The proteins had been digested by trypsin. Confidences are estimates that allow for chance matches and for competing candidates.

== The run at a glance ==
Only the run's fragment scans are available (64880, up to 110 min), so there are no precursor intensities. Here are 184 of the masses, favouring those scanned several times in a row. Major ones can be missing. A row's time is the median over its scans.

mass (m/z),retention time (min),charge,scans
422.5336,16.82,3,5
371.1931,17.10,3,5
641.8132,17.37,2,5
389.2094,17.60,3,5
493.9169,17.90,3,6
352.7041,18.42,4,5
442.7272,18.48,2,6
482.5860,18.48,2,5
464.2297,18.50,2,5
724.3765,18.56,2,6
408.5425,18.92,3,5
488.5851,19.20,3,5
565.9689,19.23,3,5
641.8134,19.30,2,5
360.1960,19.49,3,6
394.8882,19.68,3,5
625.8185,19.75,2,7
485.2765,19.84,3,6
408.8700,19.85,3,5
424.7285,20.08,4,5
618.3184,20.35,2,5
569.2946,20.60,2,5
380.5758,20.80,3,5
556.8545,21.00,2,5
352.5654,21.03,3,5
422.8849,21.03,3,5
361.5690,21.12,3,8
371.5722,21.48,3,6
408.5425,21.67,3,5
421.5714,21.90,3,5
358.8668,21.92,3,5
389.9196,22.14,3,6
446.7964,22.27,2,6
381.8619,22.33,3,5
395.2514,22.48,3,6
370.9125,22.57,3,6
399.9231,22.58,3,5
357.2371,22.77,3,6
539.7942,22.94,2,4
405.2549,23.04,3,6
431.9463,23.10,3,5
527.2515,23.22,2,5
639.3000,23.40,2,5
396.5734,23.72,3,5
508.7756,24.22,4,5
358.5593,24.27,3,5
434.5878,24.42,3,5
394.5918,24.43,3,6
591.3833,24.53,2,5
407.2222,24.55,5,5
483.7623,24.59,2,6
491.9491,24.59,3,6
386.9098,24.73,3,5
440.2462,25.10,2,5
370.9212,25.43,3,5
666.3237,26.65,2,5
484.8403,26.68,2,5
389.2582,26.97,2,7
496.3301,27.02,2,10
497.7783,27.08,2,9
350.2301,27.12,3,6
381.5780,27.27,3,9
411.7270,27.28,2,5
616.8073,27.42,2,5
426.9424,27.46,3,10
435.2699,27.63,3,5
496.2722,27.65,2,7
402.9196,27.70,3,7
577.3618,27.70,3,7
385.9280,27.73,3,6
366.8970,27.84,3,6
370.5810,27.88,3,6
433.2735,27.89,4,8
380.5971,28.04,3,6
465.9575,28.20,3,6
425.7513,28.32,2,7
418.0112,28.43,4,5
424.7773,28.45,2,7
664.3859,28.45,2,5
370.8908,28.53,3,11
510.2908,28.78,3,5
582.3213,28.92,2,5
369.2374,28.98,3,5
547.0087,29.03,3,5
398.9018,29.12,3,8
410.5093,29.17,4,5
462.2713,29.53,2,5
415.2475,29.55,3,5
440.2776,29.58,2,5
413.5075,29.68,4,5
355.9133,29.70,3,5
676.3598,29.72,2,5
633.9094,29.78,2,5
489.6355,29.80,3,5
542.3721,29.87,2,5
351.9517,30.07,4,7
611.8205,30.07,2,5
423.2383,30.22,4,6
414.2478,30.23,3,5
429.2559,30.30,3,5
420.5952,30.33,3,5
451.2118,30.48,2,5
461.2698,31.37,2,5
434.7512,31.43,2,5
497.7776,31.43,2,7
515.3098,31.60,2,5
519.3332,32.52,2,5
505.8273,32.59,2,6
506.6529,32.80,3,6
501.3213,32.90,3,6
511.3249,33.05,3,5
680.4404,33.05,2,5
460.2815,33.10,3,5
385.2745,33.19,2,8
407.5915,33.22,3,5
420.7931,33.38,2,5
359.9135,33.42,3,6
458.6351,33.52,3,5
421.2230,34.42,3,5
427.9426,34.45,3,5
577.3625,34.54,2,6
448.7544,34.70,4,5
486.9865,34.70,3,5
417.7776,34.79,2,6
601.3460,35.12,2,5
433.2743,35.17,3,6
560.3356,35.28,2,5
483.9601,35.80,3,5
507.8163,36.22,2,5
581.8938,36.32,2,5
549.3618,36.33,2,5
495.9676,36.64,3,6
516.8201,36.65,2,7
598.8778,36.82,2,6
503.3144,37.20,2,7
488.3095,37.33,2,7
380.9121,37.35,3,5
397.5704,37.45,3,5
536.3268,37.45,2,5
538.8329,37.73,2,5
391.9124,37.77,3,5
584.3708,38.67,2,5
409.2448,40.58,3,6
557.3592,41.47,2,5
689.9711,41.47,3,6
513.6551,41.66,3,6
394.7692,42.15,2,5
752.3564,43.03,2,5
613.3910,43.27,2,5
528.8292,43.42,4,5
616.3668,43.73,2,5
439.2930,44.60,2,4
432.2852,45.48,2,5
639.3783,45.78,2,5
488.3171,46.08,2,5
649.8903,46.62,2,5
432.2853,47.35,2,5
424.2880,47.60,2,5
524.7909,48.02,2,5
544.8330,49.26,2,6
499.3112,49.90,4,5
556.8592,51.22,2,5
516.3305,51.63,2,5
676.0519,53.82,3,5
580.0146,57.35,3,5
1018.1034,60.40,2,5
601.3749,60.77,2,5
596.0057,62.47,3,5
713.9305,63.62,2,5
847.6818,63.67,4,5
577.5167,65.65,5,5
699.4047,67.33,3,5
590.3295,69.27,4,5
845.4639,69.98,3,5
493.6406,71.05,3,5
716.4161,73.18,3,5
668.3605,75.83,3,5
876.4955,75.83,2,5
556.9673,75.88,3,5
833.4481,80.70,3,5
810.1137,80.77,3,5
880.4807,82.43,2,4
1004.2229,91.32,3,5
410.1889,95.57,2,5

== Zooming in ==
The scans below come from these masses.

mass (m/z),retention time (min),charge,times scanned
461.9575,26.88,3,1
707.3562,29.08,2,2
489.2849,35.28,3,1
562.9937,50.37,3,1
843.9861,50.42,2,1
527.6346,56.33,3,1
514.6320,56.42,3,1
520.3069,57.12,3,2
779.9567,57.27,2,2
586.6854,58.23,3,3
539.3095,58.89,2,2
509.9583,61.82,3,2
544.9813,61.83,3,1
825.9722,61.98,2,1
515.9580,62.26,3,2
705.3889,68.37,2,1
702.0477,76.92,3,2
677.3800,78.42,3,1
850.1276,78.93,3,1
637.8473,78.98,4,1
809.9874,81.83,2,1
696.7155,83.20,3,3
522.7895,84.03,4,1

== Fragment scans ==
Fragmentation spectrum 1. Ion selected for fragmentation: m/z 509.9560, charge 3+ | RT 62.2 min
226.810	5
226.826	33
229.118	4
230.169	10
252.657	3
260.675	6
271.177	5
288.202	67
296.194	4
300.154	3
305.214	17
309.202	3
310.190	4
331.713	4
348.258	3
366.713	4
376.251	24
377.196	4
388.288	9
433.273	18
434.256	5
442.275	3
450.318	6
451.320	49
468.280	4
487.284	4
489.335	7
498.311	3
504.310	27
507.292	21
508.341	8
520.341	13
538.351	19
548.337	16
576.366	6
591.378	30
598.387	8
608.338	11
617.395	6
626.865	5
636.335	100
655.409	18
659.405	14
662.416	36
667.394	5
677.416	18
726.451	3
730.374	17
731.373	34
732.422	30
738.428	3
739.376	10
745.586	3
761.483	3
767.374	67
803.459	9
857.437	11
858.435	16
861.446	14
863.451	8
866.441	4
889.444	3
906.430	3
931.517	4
What each peak is: 260.675 is y2 2+ | 296.194 is y3 2+ | 305.214 is intact tag | 331.713 is y4 2+ | 348.258 is a1 | 376.251 is b1 | 451.320 is y1 | 507.292 is b2 | 520.341 is y2 | 591.378 is y3 | 608.338 is a3 | 636.335 is b3 | 662.416 is y4 | 739.376 is a4 | 761.483 is y5 | 767.374 is b4 | 866.441 is b5
Peptide: (+304.21)-AMEMVAAS(-18.01)K(+304.21) [fairly high, 85%]

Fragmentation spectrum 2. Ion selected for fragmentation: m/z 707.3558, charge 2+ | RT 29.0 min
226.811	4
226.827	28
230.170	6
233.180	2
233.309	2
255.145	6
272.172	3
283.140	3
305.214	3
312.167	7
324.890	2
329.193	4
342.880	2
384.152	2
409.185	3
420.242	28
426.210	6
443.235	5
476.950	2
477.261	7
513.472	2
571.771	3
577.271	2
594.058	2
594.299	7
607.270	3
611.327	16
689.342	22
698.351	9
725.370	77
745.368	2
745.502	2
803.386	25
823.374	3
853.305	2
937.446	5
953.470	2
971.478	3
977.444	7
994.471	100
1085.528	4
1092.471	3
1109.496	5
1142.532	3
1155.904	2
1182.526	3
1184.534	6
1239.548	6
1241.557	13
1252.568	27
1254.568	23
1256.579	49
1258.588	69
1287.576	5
What each peak is: 255.145 is y2-NH3 | 272.172 is y2 | 283.140 is NPA internal | 305.214 is intact tag | 312.167 is y3-NH3 | 329.193 is y3 | 384.152 is GPDN internal | 420.242 is b1 | 426.210 is y4-NH3 | 443.235 is y4 | 477.261 is b2 | 594.299 is y6-NH3 | 611.327 is y6 | 689.342 is b4 | 698.351 is precursor-H2O 2+ | 725.370 is y7 | 803.386 is b5 | 823.374 is y8-NH3 | 937.446 is y9 | 953.470 is b7-H2O | 971.478 is b7 | 977.444 is y10-NH3 | 994.471 is y10 | 1085.528 is b8 | 1142.532 is b9
Peptide: (+304.21)-DGPDNPANGPR [high, 99%]

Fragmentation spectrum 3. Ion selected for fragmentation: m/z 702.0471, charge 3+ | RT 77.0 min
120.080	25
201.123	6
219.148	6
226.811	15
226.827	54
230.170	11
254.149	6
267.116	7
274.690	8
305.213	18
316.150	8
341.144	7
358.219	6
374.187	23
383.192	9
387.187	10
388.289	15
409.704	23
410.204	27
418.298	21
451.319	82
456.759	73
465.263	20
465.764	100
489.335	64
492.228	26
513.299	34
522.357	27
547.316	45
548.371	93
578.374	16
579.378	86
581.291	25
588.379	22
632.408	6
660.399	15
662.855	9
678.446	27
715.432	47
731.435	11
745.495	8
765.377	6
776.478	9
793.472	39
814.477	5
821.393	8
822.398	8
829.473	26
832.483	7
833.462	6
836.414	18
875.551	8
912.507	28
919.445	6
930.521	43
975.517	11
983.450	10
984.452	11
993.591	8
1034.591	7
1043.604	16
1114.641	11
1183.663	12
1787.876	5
What each peak is: 120.080 is immonium F | 274.690 is y2 2+ | 305.213 is intact tag | 451.319 is y1 | 548.371 is y2 | 581.291 is b2 | 765.377 is b4 | 776.478 is y4 | 836.414 is b5 | 875.551 is y5 | 919.445 is b6-CH4SO | 983.450 is b6 | 984.452 is b6 M+1
Peptide: (+304.21)-EM(+15.99)PSAM(+15.99)FVVDLPK(+304.21) [high, 99%]

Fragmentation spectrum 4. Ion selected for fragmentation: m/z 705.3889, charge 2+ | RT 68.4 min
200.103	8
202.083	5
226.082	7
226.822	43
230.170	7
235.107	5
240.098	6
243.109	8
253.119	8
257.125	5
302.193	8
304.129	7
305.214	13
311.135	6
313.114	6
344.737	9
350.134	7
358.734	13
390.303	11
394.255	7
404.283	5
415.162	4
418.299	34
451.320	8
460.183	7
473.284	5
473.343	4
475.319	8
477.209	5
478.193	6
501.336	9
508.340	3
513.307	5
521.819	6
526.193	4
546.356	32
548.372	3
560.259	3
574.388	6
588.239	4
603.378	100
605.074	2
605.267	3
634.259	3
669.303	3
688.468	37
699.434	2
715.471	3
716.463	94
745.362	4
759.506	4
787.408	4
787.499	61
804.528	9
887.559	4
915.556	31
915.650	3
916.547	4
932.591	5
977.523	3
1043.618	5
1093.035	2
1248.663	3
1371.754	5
What each peak is: 200.103 is AQ internal | 202.083 is NS internal | 235.107 is y2-H2O | 243.109 is QN internal | 253.119 is y2 | 257.125 is QQ internal | 305.214 is intact tag | 350.134 is y3-NH3 | 390.303 is a1 | 418.299 is b1 | 477.209 is y4-H2O | 478.193 is y4-NH3 | 546.356 is b2 | 603.378 is b3 | 605.267 is y5-H2O | 688.468 is a4 | 699.434 is b4-NH3 | 716.463 is b4 | 759.506 is a5 | 787.499 is b5 | 887.559 is a6 | 915.556 is b6 | 1043.618 is b7
Peptide: (+304.21)-LQGIAQQNSF [high, 99%]

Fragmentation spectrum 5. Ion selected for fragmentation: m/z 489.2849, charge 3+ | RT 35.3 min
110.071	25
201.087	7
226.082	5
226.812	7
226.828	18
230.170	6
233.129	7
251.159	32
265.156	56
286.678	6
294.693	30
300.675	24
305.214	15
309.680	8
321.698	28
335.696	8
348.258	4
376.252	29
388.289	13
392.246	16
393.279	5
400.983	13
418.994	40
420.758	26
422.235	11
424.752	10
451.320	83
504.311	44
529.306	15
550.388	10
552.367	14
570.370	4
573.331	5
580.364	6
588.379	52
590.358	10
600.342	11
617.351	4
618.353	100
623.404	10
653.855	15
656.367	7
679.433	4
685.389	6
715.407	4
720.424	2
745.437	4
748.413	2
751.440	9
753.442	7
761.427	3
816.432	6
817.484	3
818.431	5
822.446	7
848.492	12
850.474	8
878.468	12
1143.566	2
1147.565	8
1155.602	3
What each peak is: 110.071 is immonium H | 294.693 is y2 2+ | 305.214 is intact tag | 348.258 is a1 | 376.252 is b1 | 424.752 is y4 2+ | 451.320 is y1 | 504.311 is b2 | 570.370 is y2-H2O | 588.379 is y2 | 590.358 is a3 | 600.342 is b3-H2O | 618.353 is b3 | 715.407 is b4 | 751.440 is y3 | 848.492 is y4 | 850.474 is a5 | 878.468 is b5
Peptide: (+304.21)-AQNPYHK(+304.21) [high, 99%]

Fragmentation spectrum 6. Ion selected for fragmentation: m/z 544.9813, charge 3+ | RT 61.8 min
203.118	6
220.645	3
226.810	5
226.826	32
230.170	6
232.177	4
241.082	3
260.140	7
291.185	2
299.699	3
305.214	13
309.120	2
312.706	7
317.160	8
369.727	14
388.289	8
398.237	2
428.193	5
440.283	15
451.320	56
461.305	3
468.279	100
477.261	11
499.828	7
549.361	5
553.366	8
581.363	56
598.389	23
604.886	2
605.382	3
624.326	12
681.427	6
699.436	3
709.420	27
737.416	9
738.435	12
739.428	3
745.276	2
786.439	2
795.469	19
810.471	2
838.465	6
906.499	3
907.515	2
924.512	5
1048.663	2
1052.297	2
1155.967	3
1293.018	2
What each peak is: 291.185 is y2-NH3 2+ | 299.699 is y2 2+ | 305.214 is intact tag | 369.727 is y4 2+ | 398.237 is y5 2+ | 440.283 is a1 | 451.320 is y1 | 468.279 is b1 | 553.366 is a2 | 581.363 is b2 | 598.389 is y2 | 681.427 is y3 | 709.420 is b3 | 795.469 is y5 | 810.471 is a4 | 838.465 is b4 | 906.499 is y6-H2O | 924.512 is y6
Peptide: (+304.21)-YLQEGGT(-18.01)FK(+304.21) [medium, 80%]

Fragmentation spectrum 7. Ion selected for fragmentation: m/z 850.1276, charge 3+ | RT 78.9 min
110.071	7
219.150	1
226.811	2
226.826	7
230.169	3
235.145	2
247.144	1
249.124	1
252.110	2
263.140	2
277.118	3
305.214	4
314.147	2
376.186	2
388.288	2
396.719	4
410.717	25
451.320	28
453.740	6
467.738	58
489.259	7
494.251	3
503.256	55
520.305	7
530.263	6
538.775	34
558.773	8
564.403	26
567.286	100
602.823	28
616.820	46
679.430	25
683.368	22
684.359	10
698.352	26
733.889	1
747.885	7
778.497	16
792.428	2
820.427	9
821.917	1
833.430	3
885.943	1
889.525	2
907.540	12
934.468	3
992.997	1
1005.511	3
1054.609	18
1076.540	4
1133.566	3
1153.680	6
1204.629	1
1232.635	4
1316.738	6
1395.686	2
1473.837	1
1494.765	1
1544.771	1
What each peak is: 110.071 is immonium H | 219.150 is VF-CO internal | 235.145 is VY-CO internal | 247.144 is VF internal | 249.124 is FE-CO internal | 252.110 is HN internal | 263.140 is VY internal | 277.118 is FE internal | 305.214 is intact tag | 314.147 is NAAG internal | 376.186 is VFE internal | 410.717 is b4 2+ | 451.320 is y1 | 467.738 is b5 2+ | 494.251 is b6-H2O 2+ | 503.256 is b6 2+ | 520.305 is b2 | 530.263 is b7-NH3 2+ | 538.775 is b7 2+ | 558.773 is b8-NH3 2+ | 564.403 is y2 | 567.286 is b8 2+ | 616.820 is b9 2+ | 679.430 is y3 | 683.368 is b3 | 698.352 is b10 2+ | 747.885 is b11 2+ | 778.497 is y4 | 792.428 is a4 | 820.427 is b4 | 885.943 is b13 2+ | 889.525 is y5-H2O | 907.540 is y5 | 934.468 is b5 | 992.997 is b15 2+ | 1005.511 is b6 | 1054.609 is y6 | 1076.540 is b7 | 1133.566 is b8 | 1153.680 is y7 | 1232.635 is b9 | 1316.738 is y8 | 1395.686 is b10 | 1494.765 is b11
Peptide: (+304.21)-NTYHNAAGVYVFEVDLK(+304.21) [high, 99%]

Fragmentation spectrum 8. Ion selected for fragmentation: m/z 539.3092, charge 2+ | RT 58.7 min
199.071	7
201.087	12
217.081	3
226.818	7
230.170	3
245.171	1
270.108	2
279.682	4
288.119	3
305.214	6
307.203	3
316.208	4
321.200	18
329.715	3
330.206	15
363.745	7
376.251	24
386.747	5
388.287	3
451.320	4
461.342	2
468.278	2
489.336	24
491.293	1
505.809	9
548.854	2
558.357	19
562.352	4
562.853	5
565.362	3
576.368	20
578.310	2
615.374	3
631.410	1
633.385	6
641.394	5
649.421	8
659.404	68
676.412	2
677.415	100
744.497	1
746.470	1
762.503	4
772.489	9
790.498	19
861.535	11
What each peak is: none
Peptide: no reliable match

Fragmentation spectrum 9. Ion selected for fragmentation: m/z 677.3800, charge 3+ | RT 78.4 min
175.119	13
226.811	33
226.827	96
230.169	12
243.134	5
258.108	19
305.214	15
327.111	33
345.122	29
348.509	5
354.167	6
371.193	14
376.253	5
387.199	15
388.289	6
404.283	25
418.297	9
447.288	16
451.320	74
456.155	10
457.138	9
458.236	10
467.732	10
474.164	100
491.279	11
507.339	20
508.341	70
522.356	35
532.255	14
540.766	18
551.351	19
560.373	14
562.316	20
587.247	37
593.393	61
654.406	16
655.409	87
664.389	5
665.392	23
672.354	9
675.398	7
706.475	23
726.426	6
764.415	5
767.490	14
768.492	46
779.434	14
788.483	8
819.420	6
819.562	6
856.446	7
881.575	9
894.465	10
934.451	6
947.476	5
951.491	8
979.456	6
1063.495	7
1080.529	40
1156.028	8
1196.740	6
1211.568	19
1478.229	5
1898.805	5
What each peak is: 305.214 is intact tag | 404.283 is b1 | 451.320 is y1 | 522.356 is y2 | 551.351 is b2 | 593.393 is y3 | 665.392 is b3 | 706.475 is y4 | 779.434 is b4 | 819.562 is y5 | 894.465 is b5 | 934.451 is b6-NH3 | 951.491 is b6 | 1063.495 is b7-NH3 | 1080.529 is b7 | 1211.568 is b8
Peptide: (+304.21)-VFNNN(+0.98)GEMLIAAK(+304.21) [high, 98%]

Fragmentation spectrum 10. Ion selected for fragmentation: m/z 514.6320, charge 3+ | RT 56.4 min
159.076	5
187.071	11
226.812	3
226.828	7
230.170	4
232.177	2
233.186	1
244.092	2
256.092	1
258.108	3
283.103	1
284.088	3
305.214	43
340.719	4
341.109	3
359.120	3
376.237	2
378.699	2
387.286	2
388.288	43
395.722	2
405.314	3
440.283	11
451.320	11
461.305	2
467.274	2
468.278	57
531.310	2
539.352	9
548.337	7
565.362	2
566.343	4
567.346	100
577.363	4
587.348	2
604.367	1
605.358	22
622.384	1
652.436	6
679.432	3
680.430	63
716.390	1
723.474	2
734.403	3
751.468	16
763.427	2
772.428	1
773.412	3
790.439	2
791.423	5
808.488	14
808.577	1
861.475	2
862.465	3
What each peak is: none
Peptide: unknown

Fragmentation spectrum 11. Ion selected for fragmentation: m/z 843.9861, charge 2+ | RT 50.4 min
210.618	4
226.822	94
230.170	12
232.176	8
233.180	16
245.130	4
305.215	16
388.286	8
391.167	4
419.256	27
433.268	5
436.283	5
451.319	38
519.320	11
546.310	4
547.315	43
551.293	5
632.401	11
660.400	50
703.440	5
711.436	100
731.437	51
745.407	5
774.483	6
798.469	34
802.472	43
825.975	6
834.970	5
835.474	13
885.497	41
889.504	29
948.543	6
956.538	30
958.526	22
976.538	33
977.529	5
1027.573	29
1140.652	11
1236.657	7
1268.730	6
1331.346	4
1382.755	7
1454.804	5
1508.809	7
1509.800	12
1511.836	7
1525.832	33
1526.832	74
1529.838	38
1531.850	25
What each peak is: 305.215 is intact tag | 419.256 is b1 | 451.319 is y1 | 519.320 is a2 | 547.315 is b2 | 632.401 is a3 | 660.400 is b3 | 703.440 is a4 | 711.436 is y3 | 731.437 is b4 | 774.483 is a5 | 798.469 is y4 | 802.472 is b5 | 834.970 is precursor-H2O 2+ | 835.474 is precursor-NH3 2+ | 885.497 is y5 | 889.504 is b6 | 948.543 is a7 | 956.538 is y6 | 958.526 is b7-H2O | 976.538 is b7 | 1027.573 is y7 | 1140.652 is y8 | 1236.657 is b9 | 1268.730 is y9
Peptide: (+304.21)-NQLAASSPYK(+304.21) [high, 99%]

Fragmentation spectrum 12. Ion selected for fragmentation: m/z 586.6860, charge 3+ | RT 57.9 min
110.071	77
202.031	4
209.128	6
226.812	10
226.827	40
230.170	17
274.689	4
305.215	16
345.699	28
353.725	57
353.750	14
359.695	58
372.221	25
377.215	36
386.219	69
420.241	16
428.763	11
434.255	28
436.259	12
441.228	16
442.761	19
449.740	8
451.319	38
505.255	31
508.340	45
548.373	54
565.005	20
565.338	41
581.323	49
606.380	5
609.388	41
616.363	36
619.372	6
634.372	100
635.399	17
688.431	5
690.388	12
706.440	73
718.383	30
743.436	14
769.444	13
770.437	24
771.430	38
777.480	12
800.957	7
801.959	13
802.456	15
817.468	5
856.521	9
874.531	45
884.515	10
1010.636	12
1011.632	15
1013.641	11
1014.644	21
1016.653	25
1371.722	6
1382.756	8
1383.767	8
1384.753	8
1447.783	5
What each peak is: 110.071 is immonium H | 305.215 is intact tag | 353.725 is y4 2+ | 377.215 is b4-H2O 2+ | 386.219 is b4 2+ | 420.241 is b1 | 428.763 is y6-H2O 2+ | 442.761 is b5 2+ | 451.319 is y1 | 508.340 is y2 | 606.380 is a3 | 609.388 is y3 | 616.363 is b3-H2O | 634.372 is b3 | 688.431 is y4-H2O | 706.440 is y4 | 743.436 is a4 | 771.430 is b4 | 777.480 is y5 | 856.521 is y6-H2O | 874.531 is y6 | 884.515 is b5
Peptide: (+304.21)-DLTHLPAPTGK(+304.21) [high, 99%]

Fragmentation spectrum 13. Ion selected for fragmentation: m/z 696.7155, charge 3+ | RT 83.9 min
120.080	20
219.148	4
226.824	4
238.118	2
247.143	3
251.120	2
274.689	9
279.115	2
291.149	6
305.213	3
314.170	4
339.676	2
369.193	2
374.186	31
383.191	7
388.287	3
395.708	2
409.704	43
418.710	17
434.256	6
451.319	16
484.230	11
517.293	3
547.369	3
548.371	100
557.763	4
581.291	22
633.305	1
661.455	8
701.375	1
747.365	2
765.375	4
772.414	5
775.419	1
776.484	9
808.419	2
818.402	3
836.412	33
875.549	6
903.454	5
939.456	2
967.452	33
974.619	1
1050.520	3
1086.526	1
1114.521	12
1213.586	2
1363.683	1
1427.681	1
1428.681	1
Relative to scan 3, this peptide measures about 15.99 Da lighter. Recurring here: scan 3's b2, b4, b5, y1, y2, y2 2+, y4 and y5. Shifted by that mass: that scan's b6 to 967.452.
What each peak is: 120.080 is immonium F | 219.148 is FV-CO internal | 247.143 is FV internal | 251.120 is MF-CO internal | 274.689 is y2 2+ | 279.115 is MF internal | 305.213 is intact tag | 314.170 is VVD internal | 434.256 is b1 | 451.319 is y1 | 517.293 is b2-CH4SO | 548.371 is y2 | 581.291 is b2 | 633.305 is PSAMFV internal | 661.455 is y3 | 701.375 is b4-CH4SO | 747.365 is b4-H2O | 765.375 is b4 | 772.414 is b5-CH4SO | 776.484 is y4 | 808.419 is a5 | 818.402 is b5-H2O | 836.412 is b5 | 875.549 is y5 | 903.454 is b6-CH4SO | 939.456 is a6 | 967.452 is b6 | 974.619 is y6 | 1050.520 is b7-CH4SO | 1086.526 is a7 | 1114.521 is b7 | 1213.586 is b8 | 1363.683 is b10-CH4SO | 1427.681 is b10 | 1428.681 is b10 M+1
Peptide: (+304.21)-EM(+15.99)PSAMFVVDLPK(+304.21) [high, 99%]

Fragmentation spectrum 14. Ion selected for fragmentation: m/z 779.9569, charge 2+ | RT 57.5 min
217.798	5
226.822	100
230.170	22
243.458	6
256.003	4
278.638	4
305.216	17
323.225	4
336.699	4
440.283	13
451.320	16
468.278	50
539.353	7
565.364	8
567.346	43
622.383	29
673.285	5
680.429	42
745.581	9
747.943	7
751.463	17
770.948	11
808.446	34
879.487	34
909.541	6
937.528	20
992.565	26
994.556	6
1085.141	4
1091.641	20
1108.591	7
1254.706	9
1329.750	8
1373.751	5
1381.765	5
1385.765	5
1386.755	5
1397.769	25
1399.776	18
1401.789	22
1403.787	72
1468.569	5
What each peak is: 305.216 is intact tag | 440.283 is a1 | 451.320 is y1 | 468.278 is b1 | 539.353 is a2 | 565.364 is y2 | 567.346 is b2 | 622.383 is y3 | 680.429 is b3 | 751.463 is b4 | 770.948 is precursor-H2O 2+ | 808.446 is y5 | 879.487 is y6 | 909.541 is a6 | 937.528 is b6 | 992.565 is y7 | 994.556 is b7 | 1091.641 is y8 | 1108.591 is b8
Peptide: (+304.21)-YVLAGEGNK(+304.21) [high, 99%]

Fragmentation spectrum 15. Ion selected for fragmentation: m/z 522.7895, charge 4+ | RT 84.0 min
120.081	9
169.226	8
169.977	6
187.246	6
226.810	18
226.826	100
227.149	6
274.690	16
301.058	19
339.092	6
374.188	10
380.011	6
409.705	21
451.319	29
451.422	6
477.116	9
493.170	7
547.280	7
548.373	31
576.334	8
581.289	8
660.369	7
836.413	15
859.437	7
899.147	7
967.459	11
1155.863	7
Same neutral mass as scan 13, in a different charge state and at about the same time. The peaks in common include scan 13's b2, b5, b6, y1, y2 and y2 2+.
What each peak is: 120.081 is immonium F | 274.690 is y2 2+ | 451.319 is y1 | 548.373 is y2 | 581.289 is b2 | 836.413 is b5 | 967.459 is b6
Peptide: (+304.21)-EM(+15.99)PSAMFVVDLPK(+304.21) [fairly high, 90%]

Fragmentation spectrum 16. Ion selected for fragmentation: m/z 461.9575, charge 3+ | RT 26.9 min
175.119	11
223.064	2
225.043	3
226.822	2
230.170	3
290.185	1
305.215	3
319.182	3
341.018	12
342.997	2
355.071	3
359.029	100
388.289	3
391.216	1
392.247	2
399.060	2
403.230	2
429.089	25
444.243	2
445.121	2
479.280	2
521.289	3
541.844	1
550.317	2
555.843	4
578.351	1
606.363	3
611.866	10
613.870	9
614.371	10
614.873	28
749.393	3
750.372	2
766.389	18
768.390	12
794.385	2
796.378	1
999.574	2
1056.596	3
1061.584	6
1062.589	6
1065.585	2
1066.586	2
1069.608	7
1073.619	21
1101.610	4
What each peak is: 175.119 is y1 | 305.215 is intact tag | 392.247 is b1 | 479.280 is b2 | 550.317 is b3 | 555.843 is b5 2+
Peptide: (+304.21)-SSAQK(+304.21)VR [medium, 75%]

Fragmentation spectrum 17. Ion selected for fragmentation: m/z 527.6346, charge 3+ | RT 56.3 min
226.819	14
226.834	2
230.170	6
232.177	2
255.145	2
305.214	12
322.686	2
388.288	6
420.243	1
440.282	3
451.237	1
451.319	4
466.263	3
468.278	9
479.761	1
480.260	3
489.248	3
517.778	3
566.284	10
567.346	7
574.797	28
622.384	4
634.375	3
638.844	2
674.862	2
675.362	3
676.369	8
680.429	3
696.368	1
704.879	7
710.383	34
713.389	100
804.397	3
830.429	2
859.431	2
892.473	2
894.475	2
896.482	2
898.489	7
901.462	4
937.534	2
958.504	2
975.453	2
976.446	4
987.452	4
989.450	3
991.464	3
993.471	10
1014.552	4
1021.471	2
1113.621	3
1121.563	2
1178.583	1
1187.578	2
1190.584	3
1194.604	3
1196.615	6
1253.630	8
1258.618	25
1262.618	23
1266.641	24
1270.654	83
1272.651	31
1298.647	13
What each peak is: 305.214 is intact tag | 440.282 is a1 | 451.237 is y6 2+ | 451.319 is y1 | 468.278 is b1 | 567.346 is b2 | 622.384 is y3 | 680.429 is b3 | 830.429 is y5 | 901.462 is y6 | 1014.552 is y7 | 1113.621 is y8
Peptide: (+304.21)-YVLAGEGNK(+304.21) with a sodium ion in place of a proton (+21.982 Da) (unlocalised) [low, 40%]

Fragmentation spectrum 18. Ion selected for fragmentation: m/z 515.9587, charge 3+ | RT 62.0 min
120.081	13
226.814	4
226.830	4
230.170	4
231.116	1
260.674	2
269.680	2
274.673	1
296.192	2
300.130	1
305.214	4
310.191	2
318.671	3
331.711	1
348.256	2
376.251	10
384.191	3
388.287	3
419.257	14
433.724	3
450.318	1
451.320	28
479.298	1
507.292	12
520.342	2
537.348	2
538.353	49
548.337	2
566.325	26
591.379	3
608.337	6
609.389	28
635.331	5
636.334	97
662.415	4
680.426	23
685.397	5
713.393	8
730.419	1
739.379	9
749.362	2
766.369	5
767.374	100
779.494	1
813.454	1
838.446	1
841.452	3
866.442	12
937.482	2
Against scan 1, this peptide measures about 18.01 Da heavier. The peaks in common include that scan's b1, b2, b3, b4, b5 and y1. Moved by the same mass, divided by the ion's charge: scan 1's y2 to 538.353, y2 2+ to 269.680, y3 to 609.389, y4 to 680.426, y5 to 779.494.
What each peak is: 231.116 is MV internal | 260.674 is y2-H2O 2+ | 269.680 is y2 2+ | 296.192 is y3-H2O 2+ | 305.214 is intact tag | 331.711 is y4-H2O 2+ | 348.256 is a1 | 376.251 is b1 | 451.320 is y1 | 479.298 is a2 | 507.292 is b2 | 520.342 is y2-H2O | 538.353 is y2 | 591.379 is y3-H2O | 608.337 is a3 | 609.389 is y3 | 636.334 is b3 | 662.415 is y4-H2O | 680.426 is y4 | 739.379 is a4 | 749.362 is b4-H2O | 767.374 is b4 | 779.494 is y5 | 838.446 is a5 | 866.442 is b5 | 937.482 is b6
Peptide: (+304.21)-AMEMVAASK(+304.21) [high, 99%]

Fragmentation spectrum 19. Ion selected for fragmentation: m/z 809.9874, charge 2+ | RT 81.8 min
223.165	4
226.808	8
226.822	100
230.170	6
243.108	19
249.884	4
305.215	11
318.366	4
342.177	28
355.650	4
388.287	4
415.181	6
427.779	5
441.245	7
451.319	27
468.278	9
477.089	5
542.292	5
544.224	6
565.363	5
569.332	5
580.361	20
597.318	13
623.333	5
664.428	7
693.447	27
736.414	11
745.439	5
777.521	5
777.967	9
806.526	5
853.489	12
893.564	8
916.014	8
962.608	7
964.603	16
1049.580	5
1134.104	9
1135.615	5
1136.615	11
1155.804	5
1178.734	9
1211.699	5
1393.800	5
What each peak is: 243.108 is b2 | 305.215 is intact tag | 342.177 is b3 | 441.245 is b4 | 451.319 is y1 | 542.292 is b5 | 580.361 is y2 | 693.447 is y3 | 806.526 is y4 | 893.564 is y5 | 964.603 is y6 | 1178.734 is y8
Peptide: NQVVTLASIIEK(+304.21) [high, 99%]

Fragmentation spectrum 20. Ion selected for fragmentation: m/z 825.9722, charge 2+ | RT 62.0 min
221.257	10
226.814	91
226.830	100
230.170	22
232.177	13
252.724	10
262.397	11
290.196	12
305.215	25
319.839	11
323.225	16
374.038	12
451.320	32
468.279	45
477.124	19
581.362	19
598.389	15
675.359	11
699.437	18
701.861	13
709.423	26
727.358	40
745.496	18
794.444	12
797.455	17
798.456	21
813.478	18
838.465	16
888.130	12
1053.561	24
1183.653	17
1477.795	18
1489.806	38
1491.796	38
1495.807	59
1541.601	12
What each peak is: 305.215 is intact tag | 451.320 is y1 | 468.279 is b1 | 581.362 is b2 | 598.389 is y2 | 699.437 is y3 | 709.423 is b3 | 813.478 is y5 | 838.465 is b4 | 1053.561 is b7 | 1183.653 is y8
Peptide: (+304.21)-YLQEGGTFK(+304.21) [high, 99%]

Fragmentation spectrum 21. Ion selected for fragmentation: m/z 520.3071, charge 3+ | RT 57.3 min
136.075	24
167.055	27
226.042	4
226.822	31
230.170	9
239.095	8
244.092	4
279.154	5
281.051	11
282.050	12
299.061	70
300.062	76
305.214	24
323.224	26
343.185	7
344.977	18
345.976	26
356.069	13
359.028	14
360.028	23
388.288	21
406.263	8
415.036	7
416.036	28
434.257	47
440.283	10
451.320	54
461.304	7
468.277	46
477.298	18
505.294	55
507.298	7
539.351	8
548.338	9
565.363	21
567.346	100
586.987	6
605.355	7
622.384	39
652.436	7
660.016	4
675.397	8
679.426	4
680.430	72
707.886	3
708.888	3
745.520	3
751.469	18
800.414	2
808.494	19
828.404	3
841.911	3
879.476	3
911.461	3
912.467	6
The same neutral mass as scan 14, in a different charge state and at about the same time. The peaks in common include that scan's b1, b2, b3, b4, y1, y2 and y3.
What each peak is: 136.075 is immonium Y | 244.092 is GEG internal | 305.214 is intact tag | 440.283 is a1 | 451.320 is y1 | 468.277 is b1 | 539.351 is a2 | 548.338 is y2-NH3 | 565.363 is y2 | 567.346 is b2 | 605.355 is y3-NH3 | 622.384 is y3 | 652.436 is a3 | 680.430 is b3 | 751.469 is b4 | 808.494 is b5
Peptide: (+304.21)-YVLAGEGNK(+304.21) [high, 99%]

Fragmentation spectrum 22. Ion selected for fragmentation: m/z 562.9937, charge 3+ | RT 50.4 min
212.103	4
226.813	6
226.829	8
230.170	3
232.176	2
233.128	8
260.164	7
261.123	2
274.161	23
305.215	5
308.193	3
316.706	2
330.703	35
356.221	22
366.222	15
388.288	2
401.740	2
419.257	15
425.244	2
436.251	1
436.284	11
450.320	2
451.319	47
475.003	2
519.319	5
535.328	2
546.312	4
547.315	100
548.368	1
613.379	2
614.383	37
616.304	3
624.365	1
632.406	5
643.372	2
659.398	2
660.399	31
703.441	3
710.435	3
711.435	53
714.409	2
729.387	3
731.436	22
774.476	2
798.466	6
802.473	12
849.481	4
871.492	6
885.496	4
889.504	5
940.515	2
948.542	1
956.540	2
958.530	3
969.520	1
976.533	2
Same neutral mass as scan 11, at another charge and at about the same time. The peaks in common include that scan's b5, b6, b7, y1, y3, y4, y5 and y6.
What each peak is: 233.128 is PY-CO internal | 261.123 is PY internal | 305.215 is intact tag | 356.221 is y3 2+ | 419.257 is b1 | 451.319 is y1 | 519.319 is a2 | 547.315 is b2 | 614.383 is y2 | 632.406 is a3 | 643.372 is b3-NH3 | 660.399 is b3 | 703.441 is a4 | 711.435 is y3 | 714.409 is b4-NH3 | 731.436 is b4 | 774.476 is a5 | 798.466 is y4 | 802.473 is b5 | 871.492 is b6-H2O | 885.496 is y5 | 889.504 is b6 | 948.542 is a7 | 956.540 is y6 | 958.530 is b7-H2O | 976.533 is b7
Peptide: (+304.21)-NQLAASSPYK(+304.21) [high, 99%]

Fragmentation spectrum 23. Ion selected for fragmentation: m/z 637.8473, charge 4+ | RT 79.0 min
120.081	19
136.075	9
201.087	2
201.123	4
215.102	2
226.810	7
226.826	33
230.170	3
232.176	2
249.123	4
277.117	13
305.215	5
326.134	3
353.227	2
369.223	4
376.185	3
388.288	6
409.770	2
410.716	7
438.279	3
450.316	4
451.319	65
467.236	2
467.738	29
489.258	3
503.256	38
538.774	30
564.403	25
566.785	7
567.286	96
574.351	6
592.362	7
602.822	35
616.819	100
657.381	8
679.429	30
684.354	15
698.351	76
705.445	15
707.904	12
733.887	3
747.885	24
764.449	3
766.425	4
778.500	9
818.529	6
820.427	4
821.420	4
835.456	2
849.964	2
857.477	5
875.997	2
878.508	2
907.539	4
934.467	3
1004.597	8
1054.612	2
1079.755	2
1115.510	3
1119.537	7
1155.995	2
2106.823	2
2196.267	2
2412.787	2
The same neutral mass as scan 7, in a different charge state and at about the same time. Recurring here: scan 7's b10 2+, b11 2+, y1, y2, y3, y4, y5 and y6.
What each peak is: 120.081 is immonium F | 136.075 is immonium Y | 215.102 is VD internal | 249.123 is FE-CO internal | 277.117 is FE internal | 305.215 is intact tag | 376.185 is VFE internal | 410.716 is b4 2+ | 451.319 is y1 | 467.738 is b5 2+ | 503.256 is b6 2+ | 538.774 is b7 2+ | 564.403 is y2 | 567.286 is b8 2+ | 616.819 is b9 2+ | 679.429 is y3 | 698.351 is b10 2+ | 747.885 is b11 2+ | 778.500 is y4 | 820.427 is b4 | 821.420 is b12 2+ | 907.539 is y5 | 934.467 is b5 | 1054.612 is y6
Peptide: (+304.21)-NTYHNAAGVYVFEVDLK(+304.21) [high, 99%]

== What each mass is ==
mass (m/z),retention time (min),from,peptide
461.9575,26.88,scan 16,(+304.21)-SSAQK(+304.21)VR (uncertain)
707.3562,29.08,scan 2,(+304.21)-DGPDNPANGPR
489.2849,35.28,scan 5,(+304.21)-AQNPYHK(+304.21)
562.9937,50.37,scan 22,(+304.21)-NQLAASSPYK(+304.21)
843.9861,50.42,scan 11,(+304.21)-NQLAASSPYK(+304.21)
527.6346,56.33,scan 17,(+304.21)-YVLAGEGNK(+304.21) with a sodium ion in place of a proton (+21.982 Da) (unlocalised) (only a guess)
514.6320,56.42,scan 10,no label
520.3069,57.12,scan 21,(+304.21)-YVLAGEGNK(+304.21)
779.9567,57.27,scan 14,(+304.21)-YVLAGEGNK(+304.21)
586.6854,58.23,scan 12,(+304.21)-DLTHLPAPTGK(+304.21)
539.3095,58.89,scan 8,no label
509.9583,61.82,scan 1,(+304.21)-AMEMVAAS(-18.01)K(+304.21)
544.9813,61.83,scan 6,(+304.21)-YLQEGGT(-18.01)FK(+304.21) (uncertain)
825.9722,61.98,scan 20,(+304.21)-YLQEGGTFK(+304.21)
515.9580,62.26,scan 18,(+304.21)-AMEMVAASK(+304.21)
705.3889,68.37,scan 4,(+304.21)-LQGIAQQNSF
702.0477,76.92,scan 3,(+304.21)-EM(+15.99)PSAM(+15.99)FVVDLPK(+304.21)
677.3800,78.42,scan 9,(+304.21)-VFNNN(+0.98)GEMLIAAK(+304.21)
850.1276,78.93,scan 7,(+304.21)-NTYHNAAGVYVFEVDLK(+304.21)
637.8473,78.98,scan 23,(+304.21)-NTYHNAAGVYVFEVDLK(+304.21)
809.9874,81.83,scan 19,NQVVTLASIIEK(+304.21)
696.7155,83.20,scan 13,(+304.21)-EM(+15.99)PSAMFVVDLPK(+304.21)
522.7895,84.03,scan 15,(+304.21)-EM(+15.99)PSAMFVVDLPK(+304.21)